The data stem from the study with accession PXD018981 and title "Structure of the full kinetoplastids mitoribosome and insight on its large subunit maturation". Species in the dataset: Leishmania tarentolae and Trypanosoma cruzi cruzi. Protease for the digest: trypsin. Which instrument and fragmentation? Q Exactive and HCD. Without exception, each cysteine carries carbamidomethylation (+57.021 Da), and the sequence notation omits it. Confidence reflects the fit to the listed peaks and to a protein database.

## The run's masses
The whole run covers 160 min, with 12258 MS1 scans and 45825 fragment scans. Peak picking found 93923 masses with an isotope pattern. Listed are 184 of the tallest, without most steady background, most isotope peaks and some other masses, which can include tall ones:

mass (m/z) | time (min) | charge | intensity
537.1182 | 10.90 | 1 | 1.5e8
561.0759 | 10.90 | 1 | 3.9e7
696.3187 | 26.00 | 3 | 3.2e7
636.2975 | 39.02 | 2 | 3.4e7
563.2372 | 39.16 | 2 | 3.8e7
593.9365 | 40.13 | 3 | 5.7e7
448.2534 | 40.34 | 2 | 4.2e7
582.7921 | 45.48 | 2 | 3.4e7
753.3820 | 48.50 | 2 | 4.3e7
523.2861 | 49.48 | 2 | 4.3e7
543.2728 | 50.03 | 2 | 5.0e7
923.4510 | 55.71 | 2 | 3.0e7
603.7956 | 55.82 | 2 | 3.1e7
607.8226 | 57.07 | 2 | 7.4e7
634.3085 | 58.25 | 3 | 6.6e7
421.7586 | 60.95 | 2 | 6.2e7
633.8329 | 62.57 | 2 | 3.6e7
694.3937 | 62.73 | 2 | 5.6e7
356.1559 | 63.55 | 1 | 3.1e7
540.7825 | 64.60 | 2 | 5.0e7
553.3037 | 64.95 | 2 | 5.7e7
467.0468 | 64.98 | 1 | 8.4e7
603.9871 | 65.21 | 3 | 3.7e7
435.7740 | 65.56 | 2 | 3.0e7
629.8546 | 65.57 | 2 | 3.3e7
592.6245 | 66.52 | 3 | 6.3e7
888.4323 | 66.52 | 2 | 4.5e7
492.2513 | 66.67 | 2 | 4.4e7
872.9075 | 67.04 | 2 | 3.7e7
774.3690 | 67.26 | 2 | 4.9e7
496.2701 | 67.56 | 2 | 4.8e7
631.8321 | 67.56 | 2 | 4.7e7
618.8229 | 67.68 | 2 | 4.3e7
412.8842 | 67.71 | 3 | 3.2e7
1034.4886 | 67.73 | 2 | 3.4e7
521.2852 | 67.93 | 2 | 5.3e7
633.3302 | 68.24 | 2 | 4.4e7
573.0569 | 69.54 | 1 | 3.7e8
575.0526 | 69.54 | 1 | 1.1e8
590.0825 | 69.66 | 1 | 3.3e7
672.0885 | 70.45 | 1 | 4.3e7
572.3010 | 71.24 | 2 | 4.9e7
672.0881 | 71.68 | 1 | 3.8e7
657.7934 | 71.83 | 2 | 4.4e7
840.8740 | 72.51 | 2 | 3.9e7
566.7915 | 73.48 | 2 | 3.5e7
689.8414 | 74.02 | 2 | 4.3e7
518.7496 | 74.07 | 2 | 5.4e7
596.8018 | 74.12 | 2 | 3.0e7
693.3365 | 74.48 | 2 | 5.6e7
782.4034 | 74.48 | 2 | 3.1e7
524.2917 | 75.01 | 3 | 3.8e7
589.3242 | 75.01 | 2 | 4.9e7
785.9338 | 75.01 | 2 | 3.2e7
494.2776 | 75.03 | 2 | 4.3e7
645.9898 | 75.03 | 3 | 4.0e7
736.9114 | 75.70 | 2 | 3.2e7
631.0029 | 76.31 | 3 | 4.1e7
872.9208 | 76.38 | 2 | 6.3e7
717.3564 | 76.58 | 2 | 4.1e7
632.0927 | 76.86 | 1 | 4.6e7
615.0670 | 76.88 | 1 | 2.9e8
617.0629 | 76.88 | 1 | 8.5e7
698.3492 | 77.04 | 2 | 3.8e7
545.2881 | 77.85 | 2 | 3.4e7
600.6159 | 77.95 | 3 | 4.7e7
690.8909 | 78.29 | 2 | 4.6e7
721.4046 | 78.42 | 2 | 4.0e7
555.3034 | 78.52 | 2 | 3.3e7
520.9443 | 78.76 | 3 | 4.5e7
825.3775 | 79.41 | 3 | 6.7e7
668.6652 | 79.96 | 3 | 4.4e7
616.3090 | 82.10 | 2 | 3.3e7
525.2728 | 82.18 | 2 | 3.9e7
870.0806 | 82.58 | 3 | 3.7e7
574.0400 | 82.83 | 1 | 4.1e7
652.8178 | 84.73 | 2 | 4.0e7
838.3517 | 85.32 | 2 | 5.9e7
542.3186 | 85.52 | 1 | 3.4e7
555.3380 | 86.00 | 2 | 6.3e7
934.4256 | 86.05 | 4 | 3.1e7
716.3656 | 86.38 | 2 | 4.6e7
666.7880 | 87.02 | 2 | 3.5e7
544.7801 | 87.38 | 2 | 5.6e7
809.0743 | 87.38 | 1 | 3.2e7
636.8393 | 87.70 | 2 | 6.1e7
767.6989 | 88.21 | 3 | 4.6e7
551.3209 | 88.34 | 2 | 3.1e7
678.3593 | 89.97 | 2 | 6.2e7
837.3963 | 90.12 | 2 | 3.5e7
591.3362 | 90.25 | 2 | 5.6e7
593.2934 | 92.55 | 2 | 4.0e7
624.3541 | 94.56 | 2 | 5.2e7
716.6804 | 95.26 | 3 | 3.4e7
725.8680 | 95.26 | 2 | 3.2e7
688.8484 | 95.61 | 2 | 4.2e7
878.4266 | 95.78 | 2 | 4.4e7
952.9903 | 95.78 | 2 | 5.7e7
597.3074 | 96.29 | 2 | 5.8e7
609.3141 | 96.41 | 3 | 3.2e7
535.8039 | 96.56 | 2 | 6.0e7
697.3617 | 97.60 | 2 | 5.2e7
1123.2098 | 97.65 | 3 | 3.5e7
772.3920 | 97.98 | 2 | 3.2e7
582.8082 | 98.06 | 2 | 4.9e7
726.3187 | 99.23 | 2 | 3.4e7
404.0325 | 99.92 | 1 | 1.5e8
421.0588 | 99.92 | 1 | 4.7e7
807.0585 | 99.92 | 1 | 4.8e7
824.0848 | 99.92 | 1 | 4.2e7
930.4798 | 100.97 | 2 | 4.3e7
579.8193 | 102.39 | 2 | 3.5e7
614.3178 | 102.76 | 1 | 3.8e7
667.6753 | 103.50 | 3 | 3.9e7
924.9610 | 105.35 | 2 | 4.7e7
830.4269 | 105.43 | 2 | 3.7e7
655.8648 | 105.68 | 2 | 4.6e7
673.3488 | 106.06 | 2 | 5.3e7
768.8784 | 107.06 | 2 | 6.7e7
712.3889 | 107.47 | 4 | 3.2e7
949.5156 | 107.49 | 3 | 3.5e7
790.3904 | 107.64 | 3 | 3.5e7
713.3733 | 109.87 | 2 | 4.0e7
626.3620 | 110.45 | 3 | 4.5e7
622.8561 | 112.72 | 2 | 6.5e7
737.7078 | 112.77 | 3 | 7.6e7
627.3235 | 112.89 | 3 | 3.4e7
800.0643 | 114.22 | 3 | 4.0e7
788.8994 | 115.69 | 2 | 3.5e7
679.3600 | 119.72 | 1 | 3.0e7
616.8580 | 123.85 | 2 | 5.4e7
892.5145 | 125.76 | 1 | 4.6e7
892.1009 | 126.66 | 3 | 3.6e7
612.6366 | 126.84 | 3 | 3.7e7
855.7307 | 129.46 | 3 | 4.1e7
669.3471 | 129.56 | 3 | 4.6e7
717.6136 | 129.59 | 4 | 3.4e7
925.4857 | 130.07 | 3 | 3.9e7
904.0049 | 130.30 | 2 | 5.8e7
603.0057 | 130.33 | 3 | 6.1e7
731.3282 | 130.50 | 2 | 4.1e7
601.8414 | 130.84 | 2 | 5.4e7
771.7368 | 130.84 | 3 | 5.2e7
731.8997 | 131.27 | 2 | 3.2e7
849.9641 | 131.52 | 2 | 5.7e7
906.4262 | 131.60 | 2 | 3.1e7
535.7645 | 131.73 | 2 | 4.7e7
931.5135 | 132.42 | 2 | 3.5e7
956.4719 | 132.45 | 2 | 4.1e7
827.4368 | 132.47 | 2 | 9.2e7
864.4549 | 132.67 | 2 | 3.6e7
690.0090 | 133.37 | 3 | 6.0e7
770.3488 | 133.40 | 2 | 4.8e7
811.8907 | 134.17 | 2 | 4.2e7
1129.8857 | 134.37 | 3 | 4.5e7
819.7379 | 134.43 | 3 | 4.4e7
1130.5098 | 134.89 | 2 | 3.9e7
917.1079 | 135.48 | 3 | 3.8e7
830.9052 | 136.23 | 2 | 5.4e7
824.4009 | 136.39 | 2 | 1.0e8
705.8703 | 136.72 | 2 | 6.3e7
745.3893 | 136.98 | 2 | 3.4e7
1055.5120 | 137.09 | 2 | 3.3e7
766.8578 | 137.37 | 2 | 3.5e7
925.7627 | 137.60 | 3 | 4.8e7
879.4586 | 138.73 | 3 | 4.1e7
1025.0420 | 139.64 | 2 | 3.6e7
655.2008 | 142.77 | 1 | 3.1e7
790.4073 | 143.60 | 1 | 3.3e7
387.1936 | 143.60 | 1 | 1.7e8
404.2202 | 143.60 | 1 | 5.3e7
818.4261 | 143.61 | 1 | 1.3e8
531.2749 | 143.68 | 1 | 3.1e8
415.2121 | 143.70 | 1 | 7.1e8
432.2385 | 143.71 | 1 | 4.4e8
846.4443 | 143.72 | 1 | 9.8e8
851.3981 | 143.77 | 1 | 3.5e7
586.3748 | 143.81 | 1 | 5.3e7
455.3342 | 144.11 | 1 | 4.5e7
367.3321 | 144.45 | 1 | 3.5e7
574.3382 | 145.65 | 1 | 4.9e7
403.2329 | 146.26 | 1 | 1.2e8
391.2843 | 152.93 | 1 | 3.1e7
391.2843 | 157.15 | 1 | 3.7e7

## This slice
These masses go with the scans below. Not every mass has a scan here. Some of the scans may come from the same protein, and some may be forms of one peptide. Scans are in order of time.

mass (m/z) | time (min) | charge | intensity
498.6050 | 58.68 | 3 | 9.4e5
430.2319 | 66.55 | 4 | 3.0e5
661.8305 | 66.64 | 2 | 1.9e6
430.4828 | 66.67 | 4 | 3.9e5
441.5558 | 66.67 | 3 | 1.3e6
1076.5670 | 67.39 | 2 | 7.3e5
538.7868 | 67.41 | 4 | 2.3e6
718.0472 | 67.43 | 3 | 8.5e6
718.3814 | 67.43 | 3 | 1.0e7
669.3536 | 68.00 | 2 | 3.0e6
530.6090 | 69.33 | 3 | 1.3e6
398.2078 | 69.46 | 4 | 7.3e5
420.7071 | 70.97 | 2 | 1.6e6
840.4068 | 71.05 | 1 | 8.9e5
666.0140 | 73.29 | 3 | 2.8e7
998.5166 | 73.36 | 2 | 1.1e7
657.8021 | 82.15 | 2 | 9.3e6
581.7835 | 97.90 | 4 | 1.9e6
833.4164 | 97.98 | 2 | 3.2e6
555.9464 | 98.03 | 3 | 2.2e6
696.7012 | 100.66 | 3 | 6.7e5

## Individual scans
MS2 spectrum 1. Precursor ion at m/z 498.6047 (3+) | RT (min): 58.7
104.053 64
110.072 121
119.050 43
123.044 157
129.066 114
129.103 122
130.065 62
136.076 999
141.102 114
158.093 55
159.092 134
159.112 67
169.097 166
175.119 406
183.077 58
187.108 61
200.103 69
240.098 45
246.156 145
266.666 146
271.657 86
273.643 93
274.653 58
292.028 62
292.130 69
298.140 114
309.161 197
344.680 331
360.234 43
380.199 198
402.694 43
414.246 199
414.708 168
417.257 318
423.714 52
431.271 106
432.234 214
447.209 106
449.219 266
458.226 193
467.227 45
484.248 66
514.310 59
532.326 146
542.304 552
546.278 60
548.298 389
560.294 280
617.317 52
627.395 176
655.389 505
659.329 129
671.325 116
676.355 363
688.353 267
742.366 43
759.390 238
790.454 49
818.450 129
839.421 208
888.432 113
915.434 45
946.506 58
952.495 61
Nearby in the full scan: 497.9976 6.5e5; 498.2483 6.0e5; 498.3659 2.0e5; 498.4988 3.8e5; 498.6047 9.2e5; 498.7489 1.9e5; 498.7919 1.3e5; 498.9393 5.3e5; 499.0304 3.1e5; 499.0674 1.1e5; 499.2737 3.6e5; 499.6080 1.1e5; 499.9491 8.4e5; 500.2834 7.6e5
Possible peptides:
- RGSLQLYQMGGKR, confident, 99%
From: LIM zinc-binding domain-containing protein (LtaPh_1911800, A0A640KE94)
Fragment annotation:
175.12 y1
360.23 y3
417.26 y4
548.30 y5
274.65 y5²⁺
676.36 y6
839.42 y7
952.50 y8
414.25 b4
542.30 b5
271.66 b5²⁺
655.39 b6
818.45 b7
946.51 b8
158.09 y1-NH3
659.33 y6-NH3
514.31 a5
627.40 a6
790.45 a7
292.13 internal YQ
104.05 imm. M
136.08 imm. Y

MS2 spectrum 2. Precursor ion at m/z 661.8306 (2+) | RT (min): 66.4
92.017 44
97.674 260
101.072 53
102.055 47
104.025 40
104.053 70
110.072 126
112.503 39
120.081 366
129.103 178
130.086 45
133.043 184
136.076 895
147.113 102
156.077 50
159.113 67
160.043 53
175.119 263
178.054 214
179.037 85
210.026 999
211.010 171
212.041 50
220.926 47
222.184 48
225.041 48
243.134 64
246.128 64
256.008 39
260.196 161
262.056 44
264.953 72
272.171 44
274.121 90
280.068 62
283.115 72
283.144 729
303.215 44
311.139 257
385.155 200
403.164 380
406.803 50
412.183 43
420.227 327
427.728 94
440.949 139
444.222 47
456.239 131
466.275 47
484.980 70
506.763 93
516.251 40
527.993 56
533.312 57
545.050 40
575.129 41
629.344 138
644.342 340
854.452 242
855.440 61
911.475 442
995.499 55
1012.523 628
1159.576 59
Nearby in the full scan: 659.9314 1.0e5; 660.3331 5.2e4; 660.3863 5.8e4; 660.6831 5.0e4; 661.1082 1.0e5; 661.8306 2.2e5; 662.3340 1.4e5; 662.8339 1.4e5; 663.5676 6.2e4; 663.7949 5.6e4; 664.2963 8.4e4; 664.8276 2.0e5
Possible peptides:
- YFTGPQYYKR, confident, 99%
From: LIM zinc-binding domain-containing protein (LtaPh_1911800, A0A640KE94)
Fragment annotation:
175.12 y1
303.22 y2
466.28 y3
629.34 y4
854.45 y6
427.73 y6²⁺
911.48 y7
456.24 y7²⁺
1012.52 y8
506.76 y8²⁺
1159.58 y9
311.14 b2
412.18 b3
995.50 y8-NH3
283.14 a2
101.07 imm. Q
120.08 imm. F
136.08 imm. Y

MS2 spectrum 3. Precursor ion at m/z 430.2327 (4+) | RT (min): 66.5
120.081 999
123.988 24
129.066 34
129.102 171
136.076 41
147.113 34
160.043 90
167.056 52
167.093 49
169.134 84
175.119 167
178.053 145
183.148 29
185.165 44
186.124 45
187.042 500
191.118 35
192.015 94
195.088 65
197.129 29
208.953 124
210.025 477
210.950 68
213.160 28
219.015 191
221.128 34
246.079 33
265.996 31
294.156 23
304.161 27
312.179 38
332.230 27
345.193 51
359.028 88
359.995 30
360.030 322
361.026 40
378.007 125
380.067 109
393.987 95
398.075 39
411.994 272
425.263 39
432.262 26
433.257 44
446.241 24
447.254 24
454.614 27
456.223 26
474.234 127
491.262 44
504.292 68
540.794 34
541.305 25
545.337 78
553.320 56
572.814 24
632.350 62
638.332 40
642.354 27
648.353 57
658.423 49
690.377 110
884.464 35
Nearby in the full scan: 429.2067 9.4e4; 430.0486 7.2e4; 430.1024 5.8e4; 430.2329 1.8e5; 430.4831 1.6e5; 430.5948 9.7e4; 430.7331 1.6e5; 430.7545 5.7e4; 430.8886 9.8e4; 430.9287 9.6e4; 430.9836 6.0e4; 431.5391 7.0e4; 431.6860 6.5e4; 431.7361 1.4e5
Possible peptides:
- KTFNFPVGHHQLHR, confident, 99%
From: LIM zinc-binding domain-containing protein (LtaPh_1911800, A0A640KE94)
Fragment annotation:
175.12 y1
312.18 y2
425.26 y3
553.32 y4
690.38 y5
884.46 y7
540.79 y9²⁺
491.26 b4
638.33 b5
446.24 b8²⁺
474.23 b4-NH3
294.16 internal VGH
120.08 imm. F

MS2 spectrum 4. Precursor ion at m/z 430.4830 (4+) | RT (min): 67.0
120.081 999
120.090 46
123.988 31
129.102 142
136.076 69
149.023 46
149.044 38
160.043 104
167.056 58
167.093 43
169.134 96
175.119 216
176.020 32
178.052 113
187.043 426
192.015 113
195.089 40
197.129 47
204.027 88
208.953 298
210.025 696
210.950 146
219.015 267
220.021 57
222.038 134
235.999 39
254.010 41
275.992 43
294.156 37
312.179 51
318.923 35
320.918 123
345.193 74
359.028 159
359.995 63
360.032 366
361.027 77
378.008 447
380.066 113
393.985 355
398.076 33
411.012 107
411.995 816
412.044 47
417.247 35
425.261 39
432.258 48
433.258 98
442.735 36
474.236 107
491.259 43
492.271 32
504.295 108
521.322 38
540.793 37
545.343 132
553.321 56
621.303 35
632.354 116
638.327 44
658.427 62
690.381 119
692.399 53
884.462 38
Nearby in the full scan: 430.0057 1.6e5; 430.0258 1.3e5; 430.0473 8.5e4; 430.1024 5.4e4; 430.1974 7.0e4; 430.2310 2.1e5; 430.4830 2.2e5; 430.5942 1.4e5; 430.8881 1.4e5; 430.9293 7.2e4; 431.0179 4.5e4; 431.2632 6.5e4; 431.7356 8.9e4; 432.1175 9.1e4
Possible peptides:
- KTFNFPVGHHQLHR selected as M+1, confident, 99%
From: LIM zinc-binding domain-containing protein (LtaPh_1911800, A0A640KE94)
Fragment annotation:
175.12 y1
312.18 y2
425.26 y3
553.32 y4
690.38 y5
884.46 y7
442.74 y7²⁺
492.27 y8²⁺
540.79 y9²⁺
491.26 b4
638.33 b5
474.24 b4-NH3
621.30 b5-NH3
294.16 internal VGH
120.08 imm. F

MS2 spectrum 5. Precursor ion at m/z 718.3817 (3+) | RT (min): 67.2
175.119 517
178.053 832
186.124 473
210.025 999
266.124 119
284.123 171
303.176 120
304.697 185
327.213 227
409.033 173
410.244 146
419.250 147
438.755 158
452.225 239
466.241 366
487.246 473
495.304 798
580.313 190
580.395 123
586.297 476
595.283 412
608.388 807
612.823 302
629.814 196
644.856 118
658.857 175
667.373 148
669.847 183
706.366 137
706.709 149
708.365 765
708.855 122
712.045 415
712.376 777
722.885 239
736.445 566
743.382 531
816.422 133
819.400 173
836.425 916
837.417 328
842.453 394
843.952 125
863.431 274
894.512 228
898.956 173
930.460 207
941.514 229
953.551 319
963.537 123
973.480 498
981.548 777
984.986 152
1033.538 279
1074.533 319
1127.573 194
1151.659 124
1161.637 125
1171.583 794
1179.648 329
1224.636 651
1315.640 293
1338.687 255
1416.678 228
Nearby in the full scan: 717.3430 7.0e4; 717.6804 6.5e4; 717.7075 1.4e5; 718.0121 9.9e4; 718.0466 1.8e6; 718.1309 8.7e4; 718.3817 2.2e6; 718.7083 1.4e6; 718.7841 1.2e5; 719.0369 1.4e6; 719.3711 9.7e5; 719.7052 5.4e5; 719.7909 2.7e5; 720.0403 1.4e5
Possible peptides:
- RVAPALQTGSPTHQLEYQR selected as M+1, confident, 99%
From: LIM zinc-binding domain-containing protein (LtaPh_1911800, A0A640KE94)
Fragment annotation:
175.12 y1
303.18 y2
466.24 y3
595.28 y4
708.37 y5
836.43 y6
973.48 y7
487.25 y7²⁺
1074.53 y8
1171.58 y9
586.30 y9²⁺
629.81 y10²⁺
1315.64 y11
1416.68 y12
327.21 b3
495.30 b5
608.39 b6
304.70 b6²⁺
736.45 b7
419.25 b8²⁺
894.51 b9
981.55 b10
1179.65 b12
658.86 b13²⁺
722.89 b14²⁺
843.95 b16²⁺
819.40 y6-NH3
410.24 b8-H2O²⁺
438.76 b9-H2O²⁺
963.54 b10-H2O
1161.64 b12-H2O
580.40 a6
953.55 a10
1151.66 a12
712.05 parent-H2O³⁺
712.38 parent-NH3³⁺
266.12 internal HQ

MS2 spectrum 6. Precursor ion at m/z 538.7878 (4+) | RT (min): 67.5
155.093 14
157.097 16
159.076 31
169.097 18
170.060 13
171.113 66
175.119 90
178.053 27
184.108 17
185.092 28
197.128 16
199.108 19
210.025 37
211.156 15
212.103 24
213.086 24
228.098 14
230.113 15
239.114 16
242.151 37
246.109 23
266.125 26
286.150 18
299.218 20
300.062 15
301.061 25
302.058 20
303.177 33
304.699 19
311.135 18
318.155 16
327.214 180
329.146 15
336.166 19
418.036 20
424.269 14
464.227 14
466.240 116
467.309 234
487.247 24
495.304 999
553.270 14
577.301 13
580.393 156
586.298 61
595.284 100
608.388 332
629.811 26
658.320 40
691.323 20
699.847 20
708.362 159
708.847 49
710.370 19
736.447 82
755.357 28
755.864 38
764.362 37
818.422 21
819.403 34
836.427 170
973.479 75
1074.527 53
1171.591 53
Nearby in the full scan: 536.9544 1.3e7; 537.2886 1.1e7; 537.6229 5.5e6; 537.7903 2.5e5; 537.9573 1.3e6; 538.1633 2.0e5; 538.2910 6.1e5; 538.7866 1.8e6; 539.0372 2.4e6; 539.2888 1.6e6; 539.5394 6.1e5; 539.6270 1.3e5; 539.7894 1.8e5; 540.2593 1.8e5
Possible peptides:
- RVAPALQTGSPTHQLEYQR, confident, 99%
From: LIM zinc-binding domain-containing protein (LtaPh_1911800, A0A640KE94)
Fragment annotation:
175.12 y1
303.18 y2
466.24 y3
595.28 y4
708.36 y5
836.43 y6
973.48 y7
487.25 y7²⁺
1074.53 y8
1171.59 y9
586.30 y9²⁺
629.81 y10²⁺
658.32 y11²⁺
708.85 y12²⁺
327.21 b3
424.27 b4
495.30 b5
608.39 b6
304.70 b6²⁺
736.45 b7
286.15 y2-NH3
818.42 y6-H2O
819.40 y6-NH3
699.85 y12-H2O²⁺
764.36 y13-NH3²⁺
299.22 a3
467.31 a5
580.39 a6
157.10 internal SP-CO
159.08 internal TG
169.10 internal AP
171.11 internal VA
185.09 internal SP
199.11 internal PT
212.10 internal QT-H2O
228.10 internal TGS-H2O
230.11 internal QT
239.11 internal TH
242.15 internal LQ
246.11 internal TGS
266.13 internal HQ
318.16 internal PTH-H2O
336.17 internal PTH
464.23 internal PTHQ

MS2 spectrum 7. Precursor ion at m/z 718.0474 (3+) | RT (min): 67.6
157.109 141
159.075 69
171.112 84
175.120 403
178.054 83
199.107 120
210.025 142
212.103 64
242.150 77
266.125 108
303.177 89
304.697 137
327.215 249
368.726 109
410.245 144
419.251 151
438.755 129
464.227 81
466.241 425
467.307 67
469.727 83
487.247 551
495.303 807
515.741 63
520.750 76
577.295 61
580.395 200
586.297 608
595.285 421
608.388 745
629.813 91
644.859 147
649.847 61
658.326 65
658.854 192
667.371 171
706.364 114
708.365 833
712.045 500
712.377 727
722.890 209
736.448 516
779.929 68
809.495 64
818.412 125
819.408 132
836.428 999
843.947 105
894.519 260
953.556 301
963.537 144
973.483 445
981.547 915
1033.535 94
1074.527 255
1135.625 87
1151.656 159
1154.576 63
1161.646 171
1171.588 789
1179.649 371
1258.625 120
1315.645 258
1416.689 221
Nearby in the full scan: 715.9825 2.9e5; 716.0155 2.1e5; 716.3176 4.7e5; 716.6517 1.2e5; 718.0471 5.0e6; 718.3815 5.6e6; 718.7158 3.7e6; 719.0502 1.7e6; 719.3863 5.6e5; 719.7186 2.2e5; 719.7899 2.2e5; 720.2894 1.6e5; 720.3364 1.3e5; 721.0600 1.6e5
The same neutral mass as scan 6, at another charge and at about the same time. The peaks in common include scan 6's y6, y7, y7²⁺, y8, y9, y9²⁺, y10²⁺ and y11²⁺.
Possible peptides:
- RVAPALQTGSPTHQLEYQR, confident, 99%
From: LIM zinc-binding domain-containing protein (LtaPh_1911800, A0A640KE94)
Fragment annotation:
175.12 y1
303.18 y2
466.24 y3
595.29 y4
708.37 y5
836.43 y6
973.48 y7
487.25 y7²⁺
1074.53 y8
1171.59 y9
586.30 y9²⁺
1258.63 y10
629.81 y10²⁺
1315.65 y11
658.33 y11²⁺
1416.69 y12
327.22 b3
495.30 b5
608.39 b6
304.70 b6²⁺
736.45 b7
368.73 b7²⁺
419.25 b8²⁺
894.52 b9
981.55 b10
1179.65 b12
658.85 b13²⁺
722.89 b14²⁺
843.95 b16²⁺
157.11 y1-H2O
818.41 y6-H2O
819.41 y6-NH3
577.30 y9-H2O²⁺
410.25 b8-H2O²⁺
438.76 b9-H2O²⁺
963.54 b10-H2O
1161.65 b12-H2O
649.85 b13-H2O²⁺
467.31 a5
580.40 a6
953.56 a10
1151.66 a12
712.05 parent-H2O³⁺
712.38 parent-NH3³⁺
159.08 internal TG
171.11 internal VA
199.11 internal PT
242.15 internal LQ
266.13 internal HQ
464.23 internal PTHQ

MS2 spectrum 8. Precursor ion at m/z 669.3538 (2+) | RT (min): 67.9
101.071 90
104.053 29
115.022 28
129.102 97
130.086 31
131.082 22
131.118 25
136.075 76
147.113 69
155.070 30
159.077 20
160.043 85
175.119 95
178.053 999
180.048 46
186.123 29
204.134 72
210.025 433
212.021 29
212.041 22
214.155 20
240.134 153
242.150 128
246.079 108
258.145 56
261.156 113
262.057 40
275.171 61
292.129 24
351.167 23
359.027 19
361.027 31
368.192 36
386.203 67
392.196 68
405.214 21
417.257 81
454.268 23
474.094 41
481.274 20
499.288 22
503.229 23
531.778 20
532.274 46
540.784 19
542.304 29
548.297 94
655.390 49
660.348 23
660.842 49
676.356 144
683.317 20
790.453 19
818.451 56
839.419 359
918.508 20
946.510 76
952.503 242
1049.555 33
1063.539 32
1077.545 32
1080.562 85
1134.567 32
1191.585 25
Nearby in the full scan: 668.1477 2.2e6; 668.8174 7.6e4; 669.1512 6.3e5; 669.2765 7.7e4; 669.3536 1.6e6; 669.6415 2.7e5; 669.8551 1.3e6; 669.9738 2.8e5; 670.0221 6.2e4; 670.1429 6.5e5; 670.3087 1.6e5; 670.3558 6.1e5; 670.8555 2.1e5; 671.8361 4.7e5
Possible peptides: no peptide assigned

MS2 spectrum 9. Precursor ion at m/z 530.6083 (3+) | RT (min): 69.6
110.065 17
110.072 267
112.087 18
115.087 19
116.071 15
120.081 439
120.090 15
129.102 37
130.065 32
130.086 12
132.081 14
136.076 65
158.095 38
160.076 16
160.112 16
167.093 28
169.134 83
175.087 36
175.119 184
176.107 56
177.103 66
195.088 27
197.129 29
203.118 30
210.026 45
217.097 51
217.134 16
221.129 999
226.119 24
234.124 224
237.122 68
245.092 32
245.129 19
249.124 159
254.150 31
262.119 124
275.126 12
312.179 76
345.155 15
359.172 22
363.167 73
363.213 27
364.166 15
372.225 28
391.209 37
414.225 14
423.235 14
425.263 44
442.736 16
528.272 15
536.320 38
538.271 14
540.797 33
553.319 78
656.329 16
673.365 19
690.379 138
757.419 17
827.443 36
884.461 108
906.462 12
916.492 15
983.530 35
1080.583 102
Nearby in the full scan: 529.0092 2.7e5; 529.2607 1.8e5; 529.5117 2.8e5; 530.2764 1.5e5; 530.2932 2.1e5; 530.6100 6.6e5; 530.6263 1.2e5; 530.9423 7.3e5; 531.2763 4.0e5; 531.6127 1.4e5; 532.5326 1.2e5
Relative to scan 3, the neutral mass is about 128.10 Da lighter. Recurring here: scan 3's y1, y2, y3, y4, y5, y7 and y9²⁺. Shifted by that mass: scan 3's b4 to 363.17 (b3 here).
Possible peptides:
- TFNFPVGHHQLHR, confident, 99%
From: LIM zinc-binding domain-containing protein (LtaPh_1911800, A0A640KE94)
Fragment annotation:
175.12 y1
312.18 y2
425.26 y3
553.32 y4
690.38 y5
827.44 y6
414.23 y6²⁺
884.46 y7
442.74 y7²⁺
983.53 y8
1080.58 y9
540.80 y9²⁺
249.12 b2
363.17 b3
158.10 y1-NH3
345.16 b3-H2O
221.13 a2
167.09 internal GH-CO
169.13 internal PV-CO
195.09 internal GH
197.13 internal PV
217.13 internal FP-CO
234.12 internal FN-CO
245.13 internal FP
254.15 internal PVG
262.12 internal FN
275.13 internal HH
359.17 internal NFP
391.21 internal PVGH
528.27 internal PVGHH
656.33 internal PVGHHQ
110.07 imm. H
112.09 imm. R-NH3
120.08 imm. F

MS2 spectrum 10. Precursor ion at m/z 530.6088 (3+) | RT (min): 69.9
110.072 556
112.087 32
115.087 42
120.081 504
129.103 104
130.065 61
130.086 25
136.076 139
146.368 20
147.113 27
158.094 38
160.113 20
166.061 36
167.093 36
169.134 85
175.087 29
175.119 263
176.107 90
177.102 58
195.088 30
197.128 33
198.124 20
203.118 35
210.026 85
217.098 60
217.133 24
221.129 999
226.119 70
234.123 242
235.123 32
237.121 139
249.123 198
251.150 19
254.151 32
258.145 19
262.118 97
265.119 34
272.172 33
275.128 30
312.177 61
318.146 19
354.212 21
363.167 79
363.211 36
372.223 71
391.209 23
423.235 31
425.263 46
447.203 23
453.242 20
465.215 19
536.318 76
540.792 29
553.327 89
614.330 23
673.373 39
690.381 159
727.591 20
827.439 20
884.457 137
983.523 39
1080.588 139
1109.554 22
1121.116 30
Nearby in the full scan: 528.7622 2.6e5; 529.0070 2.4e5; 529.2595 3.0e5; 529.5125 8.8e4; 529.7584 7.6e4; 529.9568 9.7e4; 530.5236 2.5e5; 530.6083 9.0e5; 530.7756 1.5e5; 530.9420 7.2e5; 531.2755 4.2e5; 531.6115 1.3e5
The same precursor as scan 9 and at about the same time. The peaks in common include scan 9's y3, y4, y5, y6, y7, y8, y9 and y9²⁺.
Possible peptides:
- TFNFPVGHHQLHR, confident, 99%
From: LIM zinc-binding domain-containing protein (LtaPh_1911800, A0A640KE94)
Fragment annotation:
175.12 y1
312.18 y2
425.26 y3
553.33 y4
690.38 y5
827.44 y6
884.46 y7
983.52 y8
1080.59 y9
540.79 y9²⁺
614.33 y10²⁺
249.12 b2
363.17 b3
158.09 y1-NH3
221.13 a2
167.09 internal GH-CO
169.13 internal PV-CO
195.09 internal GH
197.13 internal PV
234.12 internal FN-CO
251.15 internal LH
254.15 internal PVG
262.12 internal FN
275.13 internal HH
391.21 internal PVGH
110.07 imm. H
112.09 imm. R-NH3
120.08 imm. F

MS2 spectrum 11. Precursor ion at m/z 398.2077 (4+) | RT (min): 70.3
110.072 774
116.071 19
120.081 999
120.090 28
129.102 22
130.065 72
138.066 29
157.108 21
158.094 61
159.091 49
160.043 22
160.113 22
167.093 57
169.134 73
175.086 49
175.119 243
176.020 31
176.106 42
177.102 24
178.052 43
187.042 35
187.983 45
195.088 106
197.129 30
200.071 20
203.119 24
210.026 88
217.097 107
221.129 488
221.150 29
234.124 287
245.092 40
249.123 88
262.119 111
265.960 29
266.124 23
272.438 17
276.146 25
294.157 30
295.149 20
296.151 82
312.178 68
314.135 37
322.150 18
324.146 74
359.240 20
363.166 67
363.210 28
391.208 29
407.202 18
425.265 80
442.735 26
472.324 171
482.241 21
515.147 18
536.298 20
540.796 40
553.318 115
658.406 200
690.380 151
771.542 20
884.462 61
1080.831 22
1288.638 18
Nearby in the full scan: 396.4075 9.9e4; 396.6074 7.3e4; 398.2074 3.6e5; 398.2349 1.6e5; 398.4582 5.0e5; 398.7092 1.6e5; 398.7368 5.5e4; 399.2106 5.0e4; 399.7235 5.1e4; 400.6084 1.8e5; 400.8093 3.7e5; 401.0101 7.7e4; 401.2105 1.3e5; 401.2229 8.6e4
Same neutral mass as scan 9, in a different charge state. The peaks in common include scan 9's y1, y2, y3, y4, y5, y7, y7²⁺ and y9²⁺.
Possible peptides:
- TFNFPVGHHQLHR, confident, 99%
From: LIM zinc-binding domain-containing protein (LtaPh_1911800, A0A640KE94)
Fragment annotation:
175.12 y1
312.18 y2
425.27 y3
553.32 y4
690.38 y5
884.46 y7
442.74 y7²⁺
540.80 y9²⁺
249.12 b2
363.17 b3
157.11 y1-H2O
158.09 y1-NH3
295.15 y2-NH3
536.30 y4-NH3
221.13 a2
167.09 internal GH-CO
169.13 internal PV-CO
195.09 internal GH
197.13 internal PV
234.12 internal FN-CO
262.12 internal FN
266.12 internal HQ
294.16 internal VGH
391.21 internal PVGH
110.07 imm. H
120.08 imm. F

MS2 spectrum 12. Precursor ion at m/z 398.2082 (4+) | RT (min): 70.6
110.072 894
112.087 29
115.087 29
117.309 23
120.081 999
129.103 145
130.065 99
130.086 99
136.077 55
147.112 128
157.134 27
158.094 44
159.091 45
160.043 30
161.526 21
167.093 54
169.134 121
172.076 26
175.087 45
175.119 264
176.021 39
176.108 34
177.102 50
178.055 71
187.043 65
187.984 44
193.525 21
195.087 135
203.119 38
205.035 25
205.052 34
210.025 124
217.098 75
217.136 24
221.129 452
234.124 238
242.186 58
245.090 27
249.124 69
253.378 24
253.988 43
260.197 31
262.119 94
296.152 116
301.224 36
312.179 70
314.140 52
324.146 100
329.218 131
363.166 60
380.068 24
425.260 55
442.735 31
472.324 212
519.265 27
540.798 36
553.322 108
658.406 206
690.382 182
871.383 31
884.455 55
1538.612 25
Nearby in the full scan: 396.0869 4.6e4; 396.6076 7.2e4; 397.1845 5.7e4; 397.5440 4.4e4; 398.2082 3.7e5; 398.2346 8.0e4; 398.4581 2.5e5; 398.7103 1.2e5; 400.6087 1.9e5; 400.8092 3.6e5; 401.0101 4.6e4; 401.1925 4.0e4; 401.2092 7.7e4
The same neutral mass as scan 9, at another charge. The peaks in common include scan 9's y1, y2, y3, y4, y5, y7, y7²⁺ and y9²⁺.
Possible peptides:
- TFNFPVGHHQLHR, confident, 99%
From: LIM zinc-binding domain-containing protein (LtaPh_1911800, A0A640KE94)
Fragment annotation:
175.12 y1
312.18 y2
425.26 y3
553.32 y4
690.38 y5
884.46 y7
442.74 y7²⁺
540.80 y9²⁺
249.12 b2
363.17 b3
158.09 y1-NH3
221.13 a2
167.09 internal GH-CO
195.09 internal GH
234.12 internal FN-CO
262.12 internal FN
110.07 imm. H
112.09 imm. R-NH3
120.08 imm. F

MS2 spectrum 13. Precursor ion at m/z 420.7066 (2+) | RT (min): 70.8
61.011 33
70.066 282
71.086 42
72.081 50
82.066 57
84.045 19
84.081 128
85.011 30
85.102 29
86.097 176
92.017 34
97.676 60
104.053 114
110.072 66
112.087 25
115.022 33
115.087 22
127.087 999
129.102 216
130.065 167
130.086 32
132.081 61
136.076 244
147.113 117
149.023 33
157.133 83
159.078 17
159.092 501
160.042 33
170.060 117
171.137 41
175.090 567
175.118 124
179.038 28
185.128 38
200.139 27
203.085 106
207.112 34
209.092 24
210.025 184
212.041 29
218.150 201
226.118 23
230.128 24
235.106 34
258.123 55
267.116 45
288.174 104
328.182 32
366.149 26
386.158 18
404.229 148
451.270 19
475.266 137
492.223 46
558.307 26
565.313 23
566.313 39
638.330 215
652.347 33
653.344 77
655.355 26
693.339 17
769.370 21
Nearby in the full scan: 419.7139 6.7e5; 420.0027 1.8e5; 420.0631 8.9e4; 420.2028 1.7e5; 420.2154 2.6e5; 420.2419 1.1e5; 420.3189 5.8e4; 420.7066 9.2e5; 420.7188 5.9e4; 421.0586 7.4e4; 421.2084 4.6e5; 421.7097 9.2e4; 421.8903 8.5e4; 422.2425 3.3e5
Possible peptides:
- AMYAWAK, confident, 99%
From: LIM zinc-binding domain-containing protein (LtaPh_1911800, A0A640KE94)
Fragment annotation:
147.11 y1
218.15 y2
404.23 y3
475.27 y4
638.33 y5
769.37 y6
203.09 b2
366.15 b3
129.10 y1-H2O
130.09 y1-NH3
200.14 y2-H2O
175.09 a2
492.22 internal YAWA
84.08 imm. K-NH3
104.05 imm. M
136.08 imm. Y
159.09 imm. W

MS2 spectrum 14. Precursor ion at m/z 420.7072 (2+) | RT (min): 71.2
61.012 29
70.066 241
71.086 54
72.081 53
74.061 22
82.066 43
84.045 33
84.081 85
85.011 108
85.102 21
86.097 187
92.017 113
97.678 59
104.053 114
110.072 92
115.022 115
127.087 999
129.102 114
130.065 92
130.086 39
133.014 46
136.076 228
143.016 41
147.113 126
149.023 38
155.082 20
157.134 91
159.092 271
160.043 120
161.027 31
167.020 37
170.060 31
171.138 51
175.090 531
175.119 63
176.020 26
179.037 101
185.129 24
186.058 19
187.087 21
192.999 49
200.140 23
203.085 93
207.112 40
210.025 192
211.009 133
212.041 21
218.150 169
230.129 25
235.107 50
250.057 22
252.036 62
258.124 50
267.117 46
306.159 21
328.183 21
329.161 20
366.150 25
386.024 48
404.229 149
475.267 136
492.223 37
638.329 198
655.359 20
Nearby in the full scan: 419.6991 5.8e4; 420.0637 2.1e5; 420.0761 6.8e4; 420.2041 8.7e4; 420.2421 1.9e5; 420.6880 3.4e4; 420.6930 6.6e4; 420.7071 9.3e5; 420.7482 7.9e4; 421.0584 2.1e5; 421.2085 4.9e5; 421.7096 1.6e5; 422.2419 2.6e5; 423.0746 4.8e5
Same precursor as scan 13 and at about the same time. Recurring here: that scan's b2, b3, y1, y2, y3, y4 and y5.
Possible peptides:
- AMYAWAK, confident, 99%
From: LIM zinc-binding domain-containing protein (LtaPh_1911800, A0A640KE94)
Fragment annotation:
147.11 y1
218.15 y2
404.23 y3
475.27 y4
638.33 y5
203.09 b2
366.15 b3
129.10 y1-H2O
130.09 y1-NH3
200.14 y2-H2O
175.09 a2
329.16 internal AWA
492.22 internal YAWA
84.08 imm. K-NH3
104.05 imm. M
136.08 imm. Y
159.09 imm. W

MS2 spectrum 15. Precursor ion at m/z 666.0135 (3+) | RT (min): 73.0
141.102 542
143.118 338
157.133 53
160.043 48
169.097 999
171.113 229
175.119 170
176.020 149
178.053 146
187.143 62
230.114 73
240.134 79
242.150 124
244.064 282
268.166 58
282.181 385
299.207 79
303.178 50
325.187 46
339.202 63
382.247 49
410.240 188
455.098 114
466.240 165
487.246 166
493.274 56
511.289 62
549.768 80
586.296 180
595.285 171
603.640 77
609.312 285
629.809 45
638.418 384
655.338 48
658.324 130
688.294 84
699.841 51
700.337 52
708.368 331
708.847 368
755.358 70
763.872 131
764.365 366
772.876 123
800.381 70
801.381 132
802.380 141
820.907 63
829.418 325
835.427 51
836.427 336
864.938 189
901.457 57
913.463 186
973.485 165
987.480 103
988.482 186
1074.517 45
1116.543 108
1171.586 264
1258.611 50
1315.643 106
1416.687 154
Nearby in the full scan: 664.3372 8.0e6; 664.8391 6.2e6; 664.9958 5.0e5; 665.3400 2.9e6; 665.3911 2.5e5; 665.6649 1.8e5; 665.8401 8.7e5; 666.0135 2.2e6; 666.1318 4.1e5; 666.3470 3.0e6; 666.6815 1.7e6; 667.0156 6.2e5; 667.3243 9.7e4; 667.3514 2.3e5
Against scan 7, the neutral mass is about 156.10 Da lighter. The peaks in common include that scan's y7²⁺, y9, y9²⁺, y10, y10²⁺, y11, y11²⁺ and y12. Shifted by that mass: that scan's b3 to 171.11 (b2 here), b5 to 339.20 (b4 here).
Possible peptides:
- VAPALQTGSPTHQLEYQR, confident, 99%
From: LIM zinc-binding domain-containing protein (LtaPh_1911800, A0A640KE94)
Fragment annotation:
175.12 y1
303.18 y2
466.24 y3
595.29 y4
708.37 y5
836.43 y6
973.49 y7
487.25 y7²⁺
1171.59 y9
586.30 y9²⁺
1258.61 y10
629.81 y10²⁺
1315.64 y11
658.32 y11²⁺
1416.69 y12
708.85 y12²⁺
772.88 y13²⁺
829.42 y14²⁺
864.94 y15²⁺
913.46 y16²⁺
609.31 y16³⁺
171.11 b2
268.17 b3
339.20 b4
699.84 y12-H2O²⁺
700.34 y12-NH3²⁺
763.87 y13-H2O²⁺
764.37 y13-NH3²⁺
820.91 y14-NH3²⁺
143.12 a2
141.10 internal AP-CO
169.10 internal AP
230.11 internal QT
240.13 internal APA
242.15 internal LQ
282.18 internal PAL
410.24 internal PALQ
511.29 internal PALQT

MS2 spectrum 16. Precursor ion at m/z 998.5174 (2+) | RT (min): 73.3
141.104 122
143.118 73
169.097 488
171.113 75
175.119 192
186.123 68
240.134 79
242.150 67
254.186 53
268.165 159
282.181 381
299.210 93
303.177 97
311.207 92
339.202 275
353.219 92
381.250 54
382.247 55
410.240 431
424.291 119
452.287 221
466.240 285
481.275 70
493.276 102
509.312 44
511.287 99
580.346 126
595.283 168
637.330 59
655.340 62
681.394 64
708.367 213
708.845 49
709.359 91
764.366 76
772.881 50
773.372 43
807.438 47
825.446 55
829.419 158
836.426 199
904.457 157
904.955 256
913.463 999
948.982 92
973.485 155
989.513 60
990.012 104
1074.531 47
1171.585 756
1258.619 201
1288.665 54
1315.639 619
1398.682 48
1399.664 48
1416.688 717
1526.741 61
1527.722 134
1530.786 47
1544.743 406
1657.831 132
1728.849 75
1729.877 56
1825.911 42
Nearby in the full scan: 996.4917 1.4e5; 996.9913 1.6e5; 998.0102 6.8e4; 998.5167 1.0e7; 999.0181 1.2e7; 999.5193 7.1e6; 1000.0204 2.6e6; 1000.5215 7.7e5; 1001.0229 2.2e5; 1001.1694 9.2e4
The same neutral mass as scan 15, in a different charge state and at about the same time. Recurring here: that scan's y9, y10, y11, y12, y12²⁺, y13²⁺, y14²⁺ and y16²⁺.
Possible peptides:
- VAPALQTGSPTHQLEYQR, confident, 99%
From: LIM zinc-binding domain-containing protein (LtaPh_1911800, A0A640KE94)
Fragment annotation:
175.12 y1
303.18 y2
466.24 y3
595.28 y4
708.37 y5
836.43 y6
973.49 y7
1074.53 y8
1171.59 y9
1258.62 y10
1315.64 y11
1416.69 y12
708.85 y12²⁺
1544.74 y13
772.88 y13²⁺
1657.83 y14
829.42 y14²⁺
1825.91 y16
913.46 y16²⁺
948.98 y17²⁺
171.11 b2
268.17 b3
339.20 b4
452.29 b5
580.35 b6
681.39 b7
825.45 b9
1288.67 b13
1530.79 b15
1398.68 y12-H2O
1399.66 y12-NH3
1526.74 y13-H2O
1527.72 y13-NH3
764.37 y13-NH3²⁺
904.46 y16-H2O²⁺
904.96 y16-NH3²⁺
807.44 b9-H2O
143.12 a2
311.21 a4
424.29 a5
989.51 parent-H2O²⁺
990.01 parent-NH3²⁺
169.10 internal AP
240.13 internal APA
242.15 internal LQ
282.18 internal PAL
353.22 internal APAL
410.24 internal PALQ
511.29 internal PALQT

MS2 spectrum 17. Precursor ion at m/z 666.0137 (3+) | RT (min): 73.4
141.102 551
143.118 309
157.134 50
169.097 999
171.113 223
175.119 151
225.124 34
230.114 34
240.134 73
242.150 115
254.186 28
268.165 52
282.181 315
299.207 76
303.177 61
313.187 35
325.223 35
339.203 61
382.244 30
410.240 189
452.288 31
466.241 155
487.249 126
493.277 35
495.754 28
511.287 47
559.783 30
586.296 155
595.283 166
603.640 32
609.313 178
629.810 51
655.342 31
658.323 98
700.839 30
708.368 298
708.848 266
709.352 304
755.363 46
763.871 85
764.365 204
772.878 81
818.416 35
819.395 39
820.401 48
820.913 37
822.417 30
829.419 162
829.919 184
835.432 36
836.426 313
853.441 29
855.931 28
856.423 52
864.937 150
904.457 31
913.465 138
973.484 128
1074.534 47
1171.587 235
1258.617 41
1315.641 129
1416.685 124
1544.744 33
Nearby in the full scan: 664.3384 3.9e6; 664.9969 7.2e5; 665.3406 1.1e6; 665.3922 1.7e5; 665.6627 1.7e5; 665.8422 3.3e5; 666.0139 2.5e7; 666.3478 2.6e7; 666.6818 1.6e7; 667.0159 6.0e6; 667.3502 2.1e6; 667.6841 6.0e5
The same precursor as scan 15 and at about the same time. The peaks in common include scan 15's y11²⁺, y12, y12²⁺, y13²⁺, y14²⁺, y15²⁺, y16²⁺ and y16³⁺.
Possible peptides:
- VAPALQTGSPTHQLEYQR, confident, 99%
From: LIM zinc-binding domain-containing protein (LtaPh_1911800, A0A640KE94)
Fragment annotation:
175.12 y1
303.18 y2
466.24 y3
595.28 y4
708.37 y5
836.43 y6
973.48 y7
487.25 y7²⁺
1074.53 y8
1171.59 y9
586.30 y9²⁺
1258.62 y10
629.81 y10²⁺
1315.64 y11
658.32 y11²⁺
1416.69 y12
708.85 y12²⁺
1544.74 y13
772.88 y13²⁺
829.42 y14²⁺
864.94 y15²⁺
913.47 y16²⁺
609.31 y16³⁺
171.11 b2
268.17 b3
339.20 b4
452.29 b5
818.42 y6-H2O
819.40 y6-NH3
763.87 y13-H2O²⁺
764.37 y13-NH3²⁺
820.91 y14-NH3²⁺
855.93 y15-H2O²⁺
856.42 y15-NH3²⁺
904.46 y16-H2O²⁺
143.12 a2
141.10 internal AP-CO
169.10 internal AP
230.11 internal QT
240.13 internal APA
242.15 internal LQ
282.18 internal PAL
313.19 internal ALQ
410.24 internal PALQ
511.29 internal PALQT
709.35 y12²⁺ 13C
829.92 y14²⁺ 13C

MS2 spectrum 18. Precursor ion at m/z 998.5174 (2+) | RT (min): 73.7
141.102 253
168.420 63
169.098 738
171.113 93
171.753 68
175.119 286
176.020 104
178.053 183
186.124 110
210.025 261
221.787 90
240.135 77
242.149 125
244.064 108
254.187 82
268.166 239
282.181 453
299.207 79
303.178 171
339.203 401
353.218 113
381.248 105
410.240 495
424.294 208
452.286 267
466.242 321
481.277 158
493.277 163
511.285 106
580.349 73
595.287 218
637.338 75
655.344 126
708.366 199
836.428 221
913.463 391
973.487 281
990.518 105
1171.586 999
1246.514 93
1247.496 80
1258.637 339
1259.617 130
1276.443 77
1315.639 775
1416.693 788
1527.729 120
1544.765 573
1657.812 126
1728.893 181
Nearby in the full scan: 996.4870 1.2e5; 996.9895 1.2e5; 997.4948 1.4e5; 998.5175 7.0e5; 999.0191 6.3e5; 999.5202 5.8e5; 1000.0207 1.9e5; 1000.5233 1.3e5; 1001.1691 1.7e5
The same precursor as scan 16 and at about the same time. Shared peaks include that scan's y7, y9, y10, y11, y12, y13, y14 and y16²⁺.
Possible peptides:
- VAPALQTGSPTHQLEYQR, confident, 99%
From: LIM zinc-binding domain-containing protein (LtaPh_1911800, A0A640KE94)
Fragment annotation:
175.12 y1
303.18 y2
466.24 y3
595.29 y4
708.37 y5
836.43 y6
973.49 y7
1171.59 y9
1258.64 y10
1315.64 y11
1416.69 y12
1544.77 y13
1657.81 y14
1728.89 y15
913.46 y16²⁺
171.11 b2
268.17 b3
339.20 b4
452.29 b5
580.35 b6
1527.73 y13-NH3
424.29 a5
141.10 internal AP-CO
169.10 internal AP
240.14 internal APA
242.15 internal LQ
282.18 internal PAL
353.22 internal APAL
410.24 internal PALQ
511.29 internal PALQT

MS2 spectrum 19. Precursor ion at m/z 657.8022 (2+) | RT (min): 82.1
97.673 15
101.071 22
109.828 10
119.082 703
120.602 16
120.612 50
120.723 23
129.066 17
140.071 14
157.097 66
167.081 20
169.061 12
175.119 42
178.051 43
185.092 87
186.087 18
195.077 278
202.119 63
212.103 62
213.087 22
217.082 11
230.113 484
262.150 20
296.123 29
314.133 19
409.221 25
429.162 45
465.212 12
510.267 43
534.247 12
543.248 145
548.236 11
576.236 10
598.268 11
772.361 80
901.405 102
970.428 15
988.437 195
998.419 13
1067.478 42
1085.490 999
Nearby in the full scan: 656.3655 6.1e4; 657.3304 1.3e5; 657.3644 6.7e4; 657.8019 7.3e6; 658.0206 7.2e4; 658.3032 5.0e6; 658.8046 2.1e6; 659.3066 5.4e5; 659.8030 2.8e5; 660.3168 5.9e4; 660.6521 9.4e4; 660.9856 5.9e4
Possible peptides:
- TQPSEDFTFSR, confident, 99%
From: LIM zinc-binding domain-containing protein (LtaPh_1911800, A0A640KE94)
Fragment annotation:
175.12 y1
262.15 y2
409.22 y3
510.27 y4
772.36 y6
901.41 y7
988.44 y8
1085.49 y9
230.11 b2
970.43 y8-H2O
1067.48 y9-H2O
534.25 y9-H2O²⁺
598.27 y10-H2O²⁺
212.10 b2-H2O
213.09 b2-NH3
202.12 a2
157.10 internal PS-CO
167.08 internal PS-H2O
185.09 internal PS
217.08 internal SE
296.12 internal PSE-H2O
314.13 internal PSE
429.16 internal PSED
101.07 imm. Q

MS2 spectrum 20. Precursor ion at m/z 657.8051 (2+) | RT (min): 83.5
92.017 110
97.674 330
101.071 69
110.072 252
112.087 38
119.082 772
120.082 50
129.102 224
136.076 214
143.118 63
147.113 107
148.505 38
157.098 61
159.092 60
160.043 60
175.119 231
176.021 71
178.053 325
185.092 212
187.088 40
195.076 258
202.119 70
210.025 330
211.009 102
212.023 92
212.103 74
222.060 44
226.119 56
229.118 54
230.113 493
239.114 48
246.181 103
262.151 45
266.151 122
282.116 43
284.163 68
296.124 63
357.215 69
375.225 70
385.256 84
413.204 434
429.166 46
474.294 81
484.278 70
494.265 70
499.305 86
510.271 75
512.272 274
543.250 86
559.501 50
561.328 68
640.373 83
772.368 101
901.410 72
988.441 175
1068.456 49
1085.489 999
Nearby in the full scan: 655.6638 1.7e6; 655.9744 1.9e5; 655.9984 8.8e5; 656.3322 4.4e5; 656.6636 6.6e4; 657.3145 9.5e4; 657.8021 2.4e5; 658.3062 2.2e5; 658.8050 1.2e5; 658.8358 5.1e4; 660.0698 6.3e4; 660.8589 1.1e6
The same precursor as scan 19. Shared peaks include scan 19's b2, y1, y2, y4, y6, y7, y8 and y9.
Possible peptides:
- TQPSEDFTFSR, confident, 99%
From: LIM zinc-binding domain-containing protein (LtaPh_1911800, A0A640KE94)
Fragment annotation:
175.12 y1
262.15 y2
510.27 y4
772.37 y6
901.41 y7
988.44 y8
1085.49 y9
230.11 b2
543.25 b5
1068.46 y9-NH3
212.10 b2-H2O
202.12 a2
429.17 internal PSED
101.07 imm. Q
112.09 imm. R-NH3
120.08 imm. F

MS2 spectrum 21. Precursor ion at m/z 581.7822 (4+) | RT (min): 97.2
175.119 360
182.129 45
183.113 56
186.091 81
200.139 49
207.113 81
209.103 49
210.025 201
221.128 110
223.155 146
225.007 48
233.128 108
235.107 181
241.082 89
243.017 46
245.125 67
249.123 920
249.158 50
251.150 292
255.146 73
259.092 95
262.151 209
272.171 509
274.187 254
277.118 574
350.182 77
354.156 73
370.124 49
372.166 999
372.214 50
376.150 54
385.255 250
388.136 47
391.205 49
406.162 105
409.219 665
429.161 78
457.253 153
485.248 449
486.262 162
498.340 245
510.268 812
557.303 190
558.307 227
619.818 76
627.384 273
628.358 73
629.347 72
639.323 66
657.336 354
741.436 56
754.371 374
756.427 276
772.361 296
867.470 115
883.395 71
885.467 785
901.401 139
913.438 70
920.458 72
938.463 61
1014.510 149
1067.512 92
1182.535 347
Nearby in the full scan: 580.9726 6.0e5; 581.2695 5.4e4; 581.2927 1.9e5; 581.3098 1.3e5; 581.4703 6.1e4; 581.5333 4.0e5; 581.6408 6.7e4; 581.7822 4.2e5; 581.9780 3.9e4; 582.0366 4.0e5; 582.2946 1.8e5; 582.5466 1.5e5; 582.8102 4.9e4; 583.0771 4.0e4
Possible peptides:
- YAHLPGDVRTQPSEDFTFSR selected as M+1, confident, 98%
From: LIM zinc-binding domain-containing protein (LtaPh_1911800, A0A640KE94)
Fragment annotation:
175.12 y1
262.15 y2
409.22 y3
510.27 y4
657.34 y5
772.36 y6
901.40 y7
235.11 b2
372.17 b3
485.25 b4
639.32 b6
619.82 b11²⁺
245.13 y2-NH3
391.21 y3-H2O
883.40 y7-H2O
354.16 b3-H2O
207.11 a2
457.25 a4
429.16 internal PSED

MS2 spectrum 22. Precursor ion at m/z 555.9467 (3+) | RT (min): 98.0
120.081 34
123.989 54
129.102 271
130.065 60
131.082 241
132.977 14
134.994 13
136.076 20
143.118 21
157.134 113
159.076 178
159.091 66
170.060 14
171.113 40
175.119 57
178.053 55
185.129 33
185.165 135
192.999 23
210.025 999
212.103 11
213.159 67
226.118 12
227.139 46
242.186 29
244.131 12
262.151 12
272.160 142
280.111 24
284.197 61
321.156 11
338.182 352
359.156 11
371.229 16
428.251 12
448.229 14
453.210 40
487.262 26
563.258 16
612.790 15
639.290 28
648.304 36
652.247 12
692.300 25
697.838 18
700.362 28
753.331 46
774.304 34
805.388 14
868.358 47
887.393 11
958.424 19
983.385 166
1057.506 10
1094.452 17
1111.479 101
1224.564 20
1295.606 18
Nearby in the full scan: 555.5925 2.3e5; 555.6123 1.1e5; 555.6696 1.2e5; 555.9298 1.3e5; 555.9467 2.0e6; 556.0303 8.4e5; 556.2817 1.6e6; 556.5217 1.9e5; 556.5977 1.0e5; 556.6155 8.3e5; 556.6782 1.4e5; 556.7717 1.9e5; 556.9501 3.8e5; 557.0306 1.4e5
Possible peptides:
- SALVAIKDDNWDYR, confident, 99%
From: LIM zinc-binding domain-containing protein (LtaPh_1911800, A0A640KE94)
Fragment annotation:
175.12 y1
338.18 y2
453.21 y3
639.29 y4
753.33 y5
868.36 y6
983.39 y7
1111.48 y8
1224.56 y9
612.79 y9²⁺
1295.61 y10
648.30 y10²⁺
697.84 y11²⁺
159.08 b2
272.16 b3
371.23 b4
321.16 y2-NH3
1094.45 y8-NH3
131.08 a2
143.12 internal VA-CO
157.13 internal AL-CO
171.11 internal VA
185.13 internal AL
185.17 internal LV-CO
213.16 internal LV
242.19 internal IK
244.13 internal KD
284.20 internal ALV
359.16 internal KDD
428.25 internal AIKD
136.08 imm. Y
159.09 imm. W

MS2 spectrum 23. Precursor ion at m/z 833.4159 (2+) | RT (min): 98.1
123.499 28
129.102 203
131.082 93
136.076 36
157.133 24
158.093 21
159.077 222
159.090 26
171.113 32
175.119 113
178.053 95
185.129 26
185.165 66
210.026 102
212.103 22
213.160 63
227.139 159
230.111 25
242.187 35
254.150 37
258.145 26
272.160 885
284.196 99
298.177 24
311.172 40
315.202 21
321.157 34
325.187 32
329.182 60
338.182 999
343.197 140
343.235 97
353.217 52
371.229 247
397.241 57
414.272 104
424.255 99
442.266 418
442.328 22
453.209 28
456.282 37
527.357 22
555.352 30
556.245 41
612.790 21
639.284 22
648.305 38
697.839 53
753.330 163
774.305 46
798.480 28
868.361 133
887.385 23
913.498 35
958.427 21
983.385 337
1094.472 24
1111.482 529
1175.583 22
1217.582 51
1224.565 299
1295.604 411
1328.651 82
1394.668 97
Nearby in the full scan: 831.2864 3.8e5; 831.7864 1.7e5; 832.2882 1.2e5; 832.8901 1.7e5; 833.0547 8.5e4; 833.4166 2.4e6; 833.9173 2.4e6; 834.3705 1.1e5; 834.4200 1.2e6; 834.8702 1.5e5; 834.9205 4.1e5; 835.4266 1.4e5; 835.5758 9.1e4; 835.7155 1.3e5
The same neutral mass as scan 22, at another charge and at about the same time. Recurring here: that scan's y6, y7, y8, y9, y9²⁺, y10, y10²⁺ and y11²⁺.
Possible peptides:
- SALVAIKDDNWDYR, confident, 99%
From: LIM zinc-binding domain-containing protein (LtaPh_1911800, A0A640KE94)
Fragment annotation:
175.12 y1
338.18 y2
453.21 y3
639.28 y4
753.33 y5
868.36 y6
983.39 y7
1111.48 y8
556.25 y8²⁺
1224.57 y9
612.79 y9²⁺
1295.60 y10
648.31 y10²⁺
1394.67 y11
697.84 y11²⁺
159.08 b2
272.16 b3
371.23 b4
442.27 b5
555.35 b6
798.48 b8
913.50 b9
1328.65 b12
158.09 y1-NH3
321.16 y2-NH3
254.15 b3-H2O
353.22 b4-H2O
424.26 b5-H2O
131.08 a2
343.24 a4
414.27 a5
527.36 a6
157.13 internal AL-CO
171.11 internal VA
185.13 internal AL
185.17 internal LV-CO
213.16 internal LV
242.19 internal IK
284.20 internal ALV
136.08 imm. Y
159.09 imm. W

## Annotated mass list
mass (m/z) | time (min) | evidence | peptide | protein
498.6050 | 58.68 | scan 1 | RGSLQLYQMGGKR | LIM zinc-binding domain-containing protein (A0A640KE94)
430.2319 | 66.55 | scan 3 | KTFNFPVGHHQLHR | LIM zinc-binding domain-containing protein (A0A640KE94)
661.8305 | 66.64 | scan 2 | YFTGPQYYKR | LIM zinc-binding domain-containing protein (A0A640KE94)
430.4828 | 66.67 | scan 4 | KTFNFPVGHHQLHR selected as M+1 | LIM zinc-binding domain-containing protein (A0A640KE94)
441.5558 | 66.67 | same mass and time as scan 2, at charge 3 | YFTGPQYYKR | LIM zinc-binding domain-containing protein (A0A640KE94)
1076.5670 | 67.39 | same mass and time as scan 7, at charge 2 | RVAPALQTGSPTHQLEYQR | LIM zinc-binding domain-containing protein (A0A640KE94)
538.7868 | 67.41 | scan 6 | RVAPALQTGSPTHQLEYQR | LIM zinc-binding domain-containing protein (A0A640KE94)
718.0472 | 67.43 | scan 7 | RVAPALQTGSPTHQLEYQR | LIM zinc-binding domain-containing protein (A0A640KE94)
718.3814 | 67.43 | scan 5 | RVAPALQTGSPTHQLEYQR selected as M+1 | LIM zinc-binding domain-containing protein (A0A640KE94)
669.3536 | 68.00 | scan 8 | unknown | -
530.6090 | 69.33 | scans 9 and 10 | TFNFPVGHHQLHR | LIM zinc-binding domain-containing protein (A0A640KE94)
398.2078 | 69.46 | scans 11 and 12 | TFNFPVGHHQLHR | LIM zinc-binding domain-containing protein (A0A640KE94)
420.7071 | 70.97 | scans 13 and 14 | AMYAWAK | LIM zinc-binding domain-containing protein (A0A640KE94)
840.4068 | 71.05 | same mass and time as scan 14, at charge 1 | AMYAWAK | LIM zinc-binding domain-containing protein (A0A640KE94)
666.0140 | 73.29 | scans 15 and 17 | VAPALQTGSPTHQLEYQR | LIM zinc-binding domain-containing protein (A0A640KE94)
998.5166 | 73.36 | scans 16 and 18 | VAPALQTGSPTHQLEYQR | LIM zinc-binding domain-containing protein (A0A640KE94)
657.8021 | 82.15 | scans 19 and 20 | TQPSEDFTFSR | LIM zinc-binding domain-containing protein (A0A640KE94)
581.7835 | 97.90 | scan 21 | YAHLPGDVRTQPSEDFTFSR selected as M+1 | LIM zinc-binding domain-containing protein (A0A640KE94)
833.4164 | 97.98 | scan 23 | SALVAIKDDNWDYR | LIM zinc-binding domain-containing protein (A0A640KE94)
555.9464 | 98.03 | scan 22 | SALVAIKDDNWDYR | LIM zinc-binding domain-containing protein (A0A640KE94)
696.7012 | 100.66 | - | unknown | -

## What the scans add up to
- Scans 1, 2, 3, 4, 5, 6, 7, 9, 10, 11, 12, 13, 14, 15, 16, 17, 18, 19, 20, 21, 22 and 23: 10 peptides of LIM zinc-binding domain-containing protein (LtaPh_1911800, A0A640KE94). These scans cover residues 25-87, 104-123 and 137-150 of its 168 residues.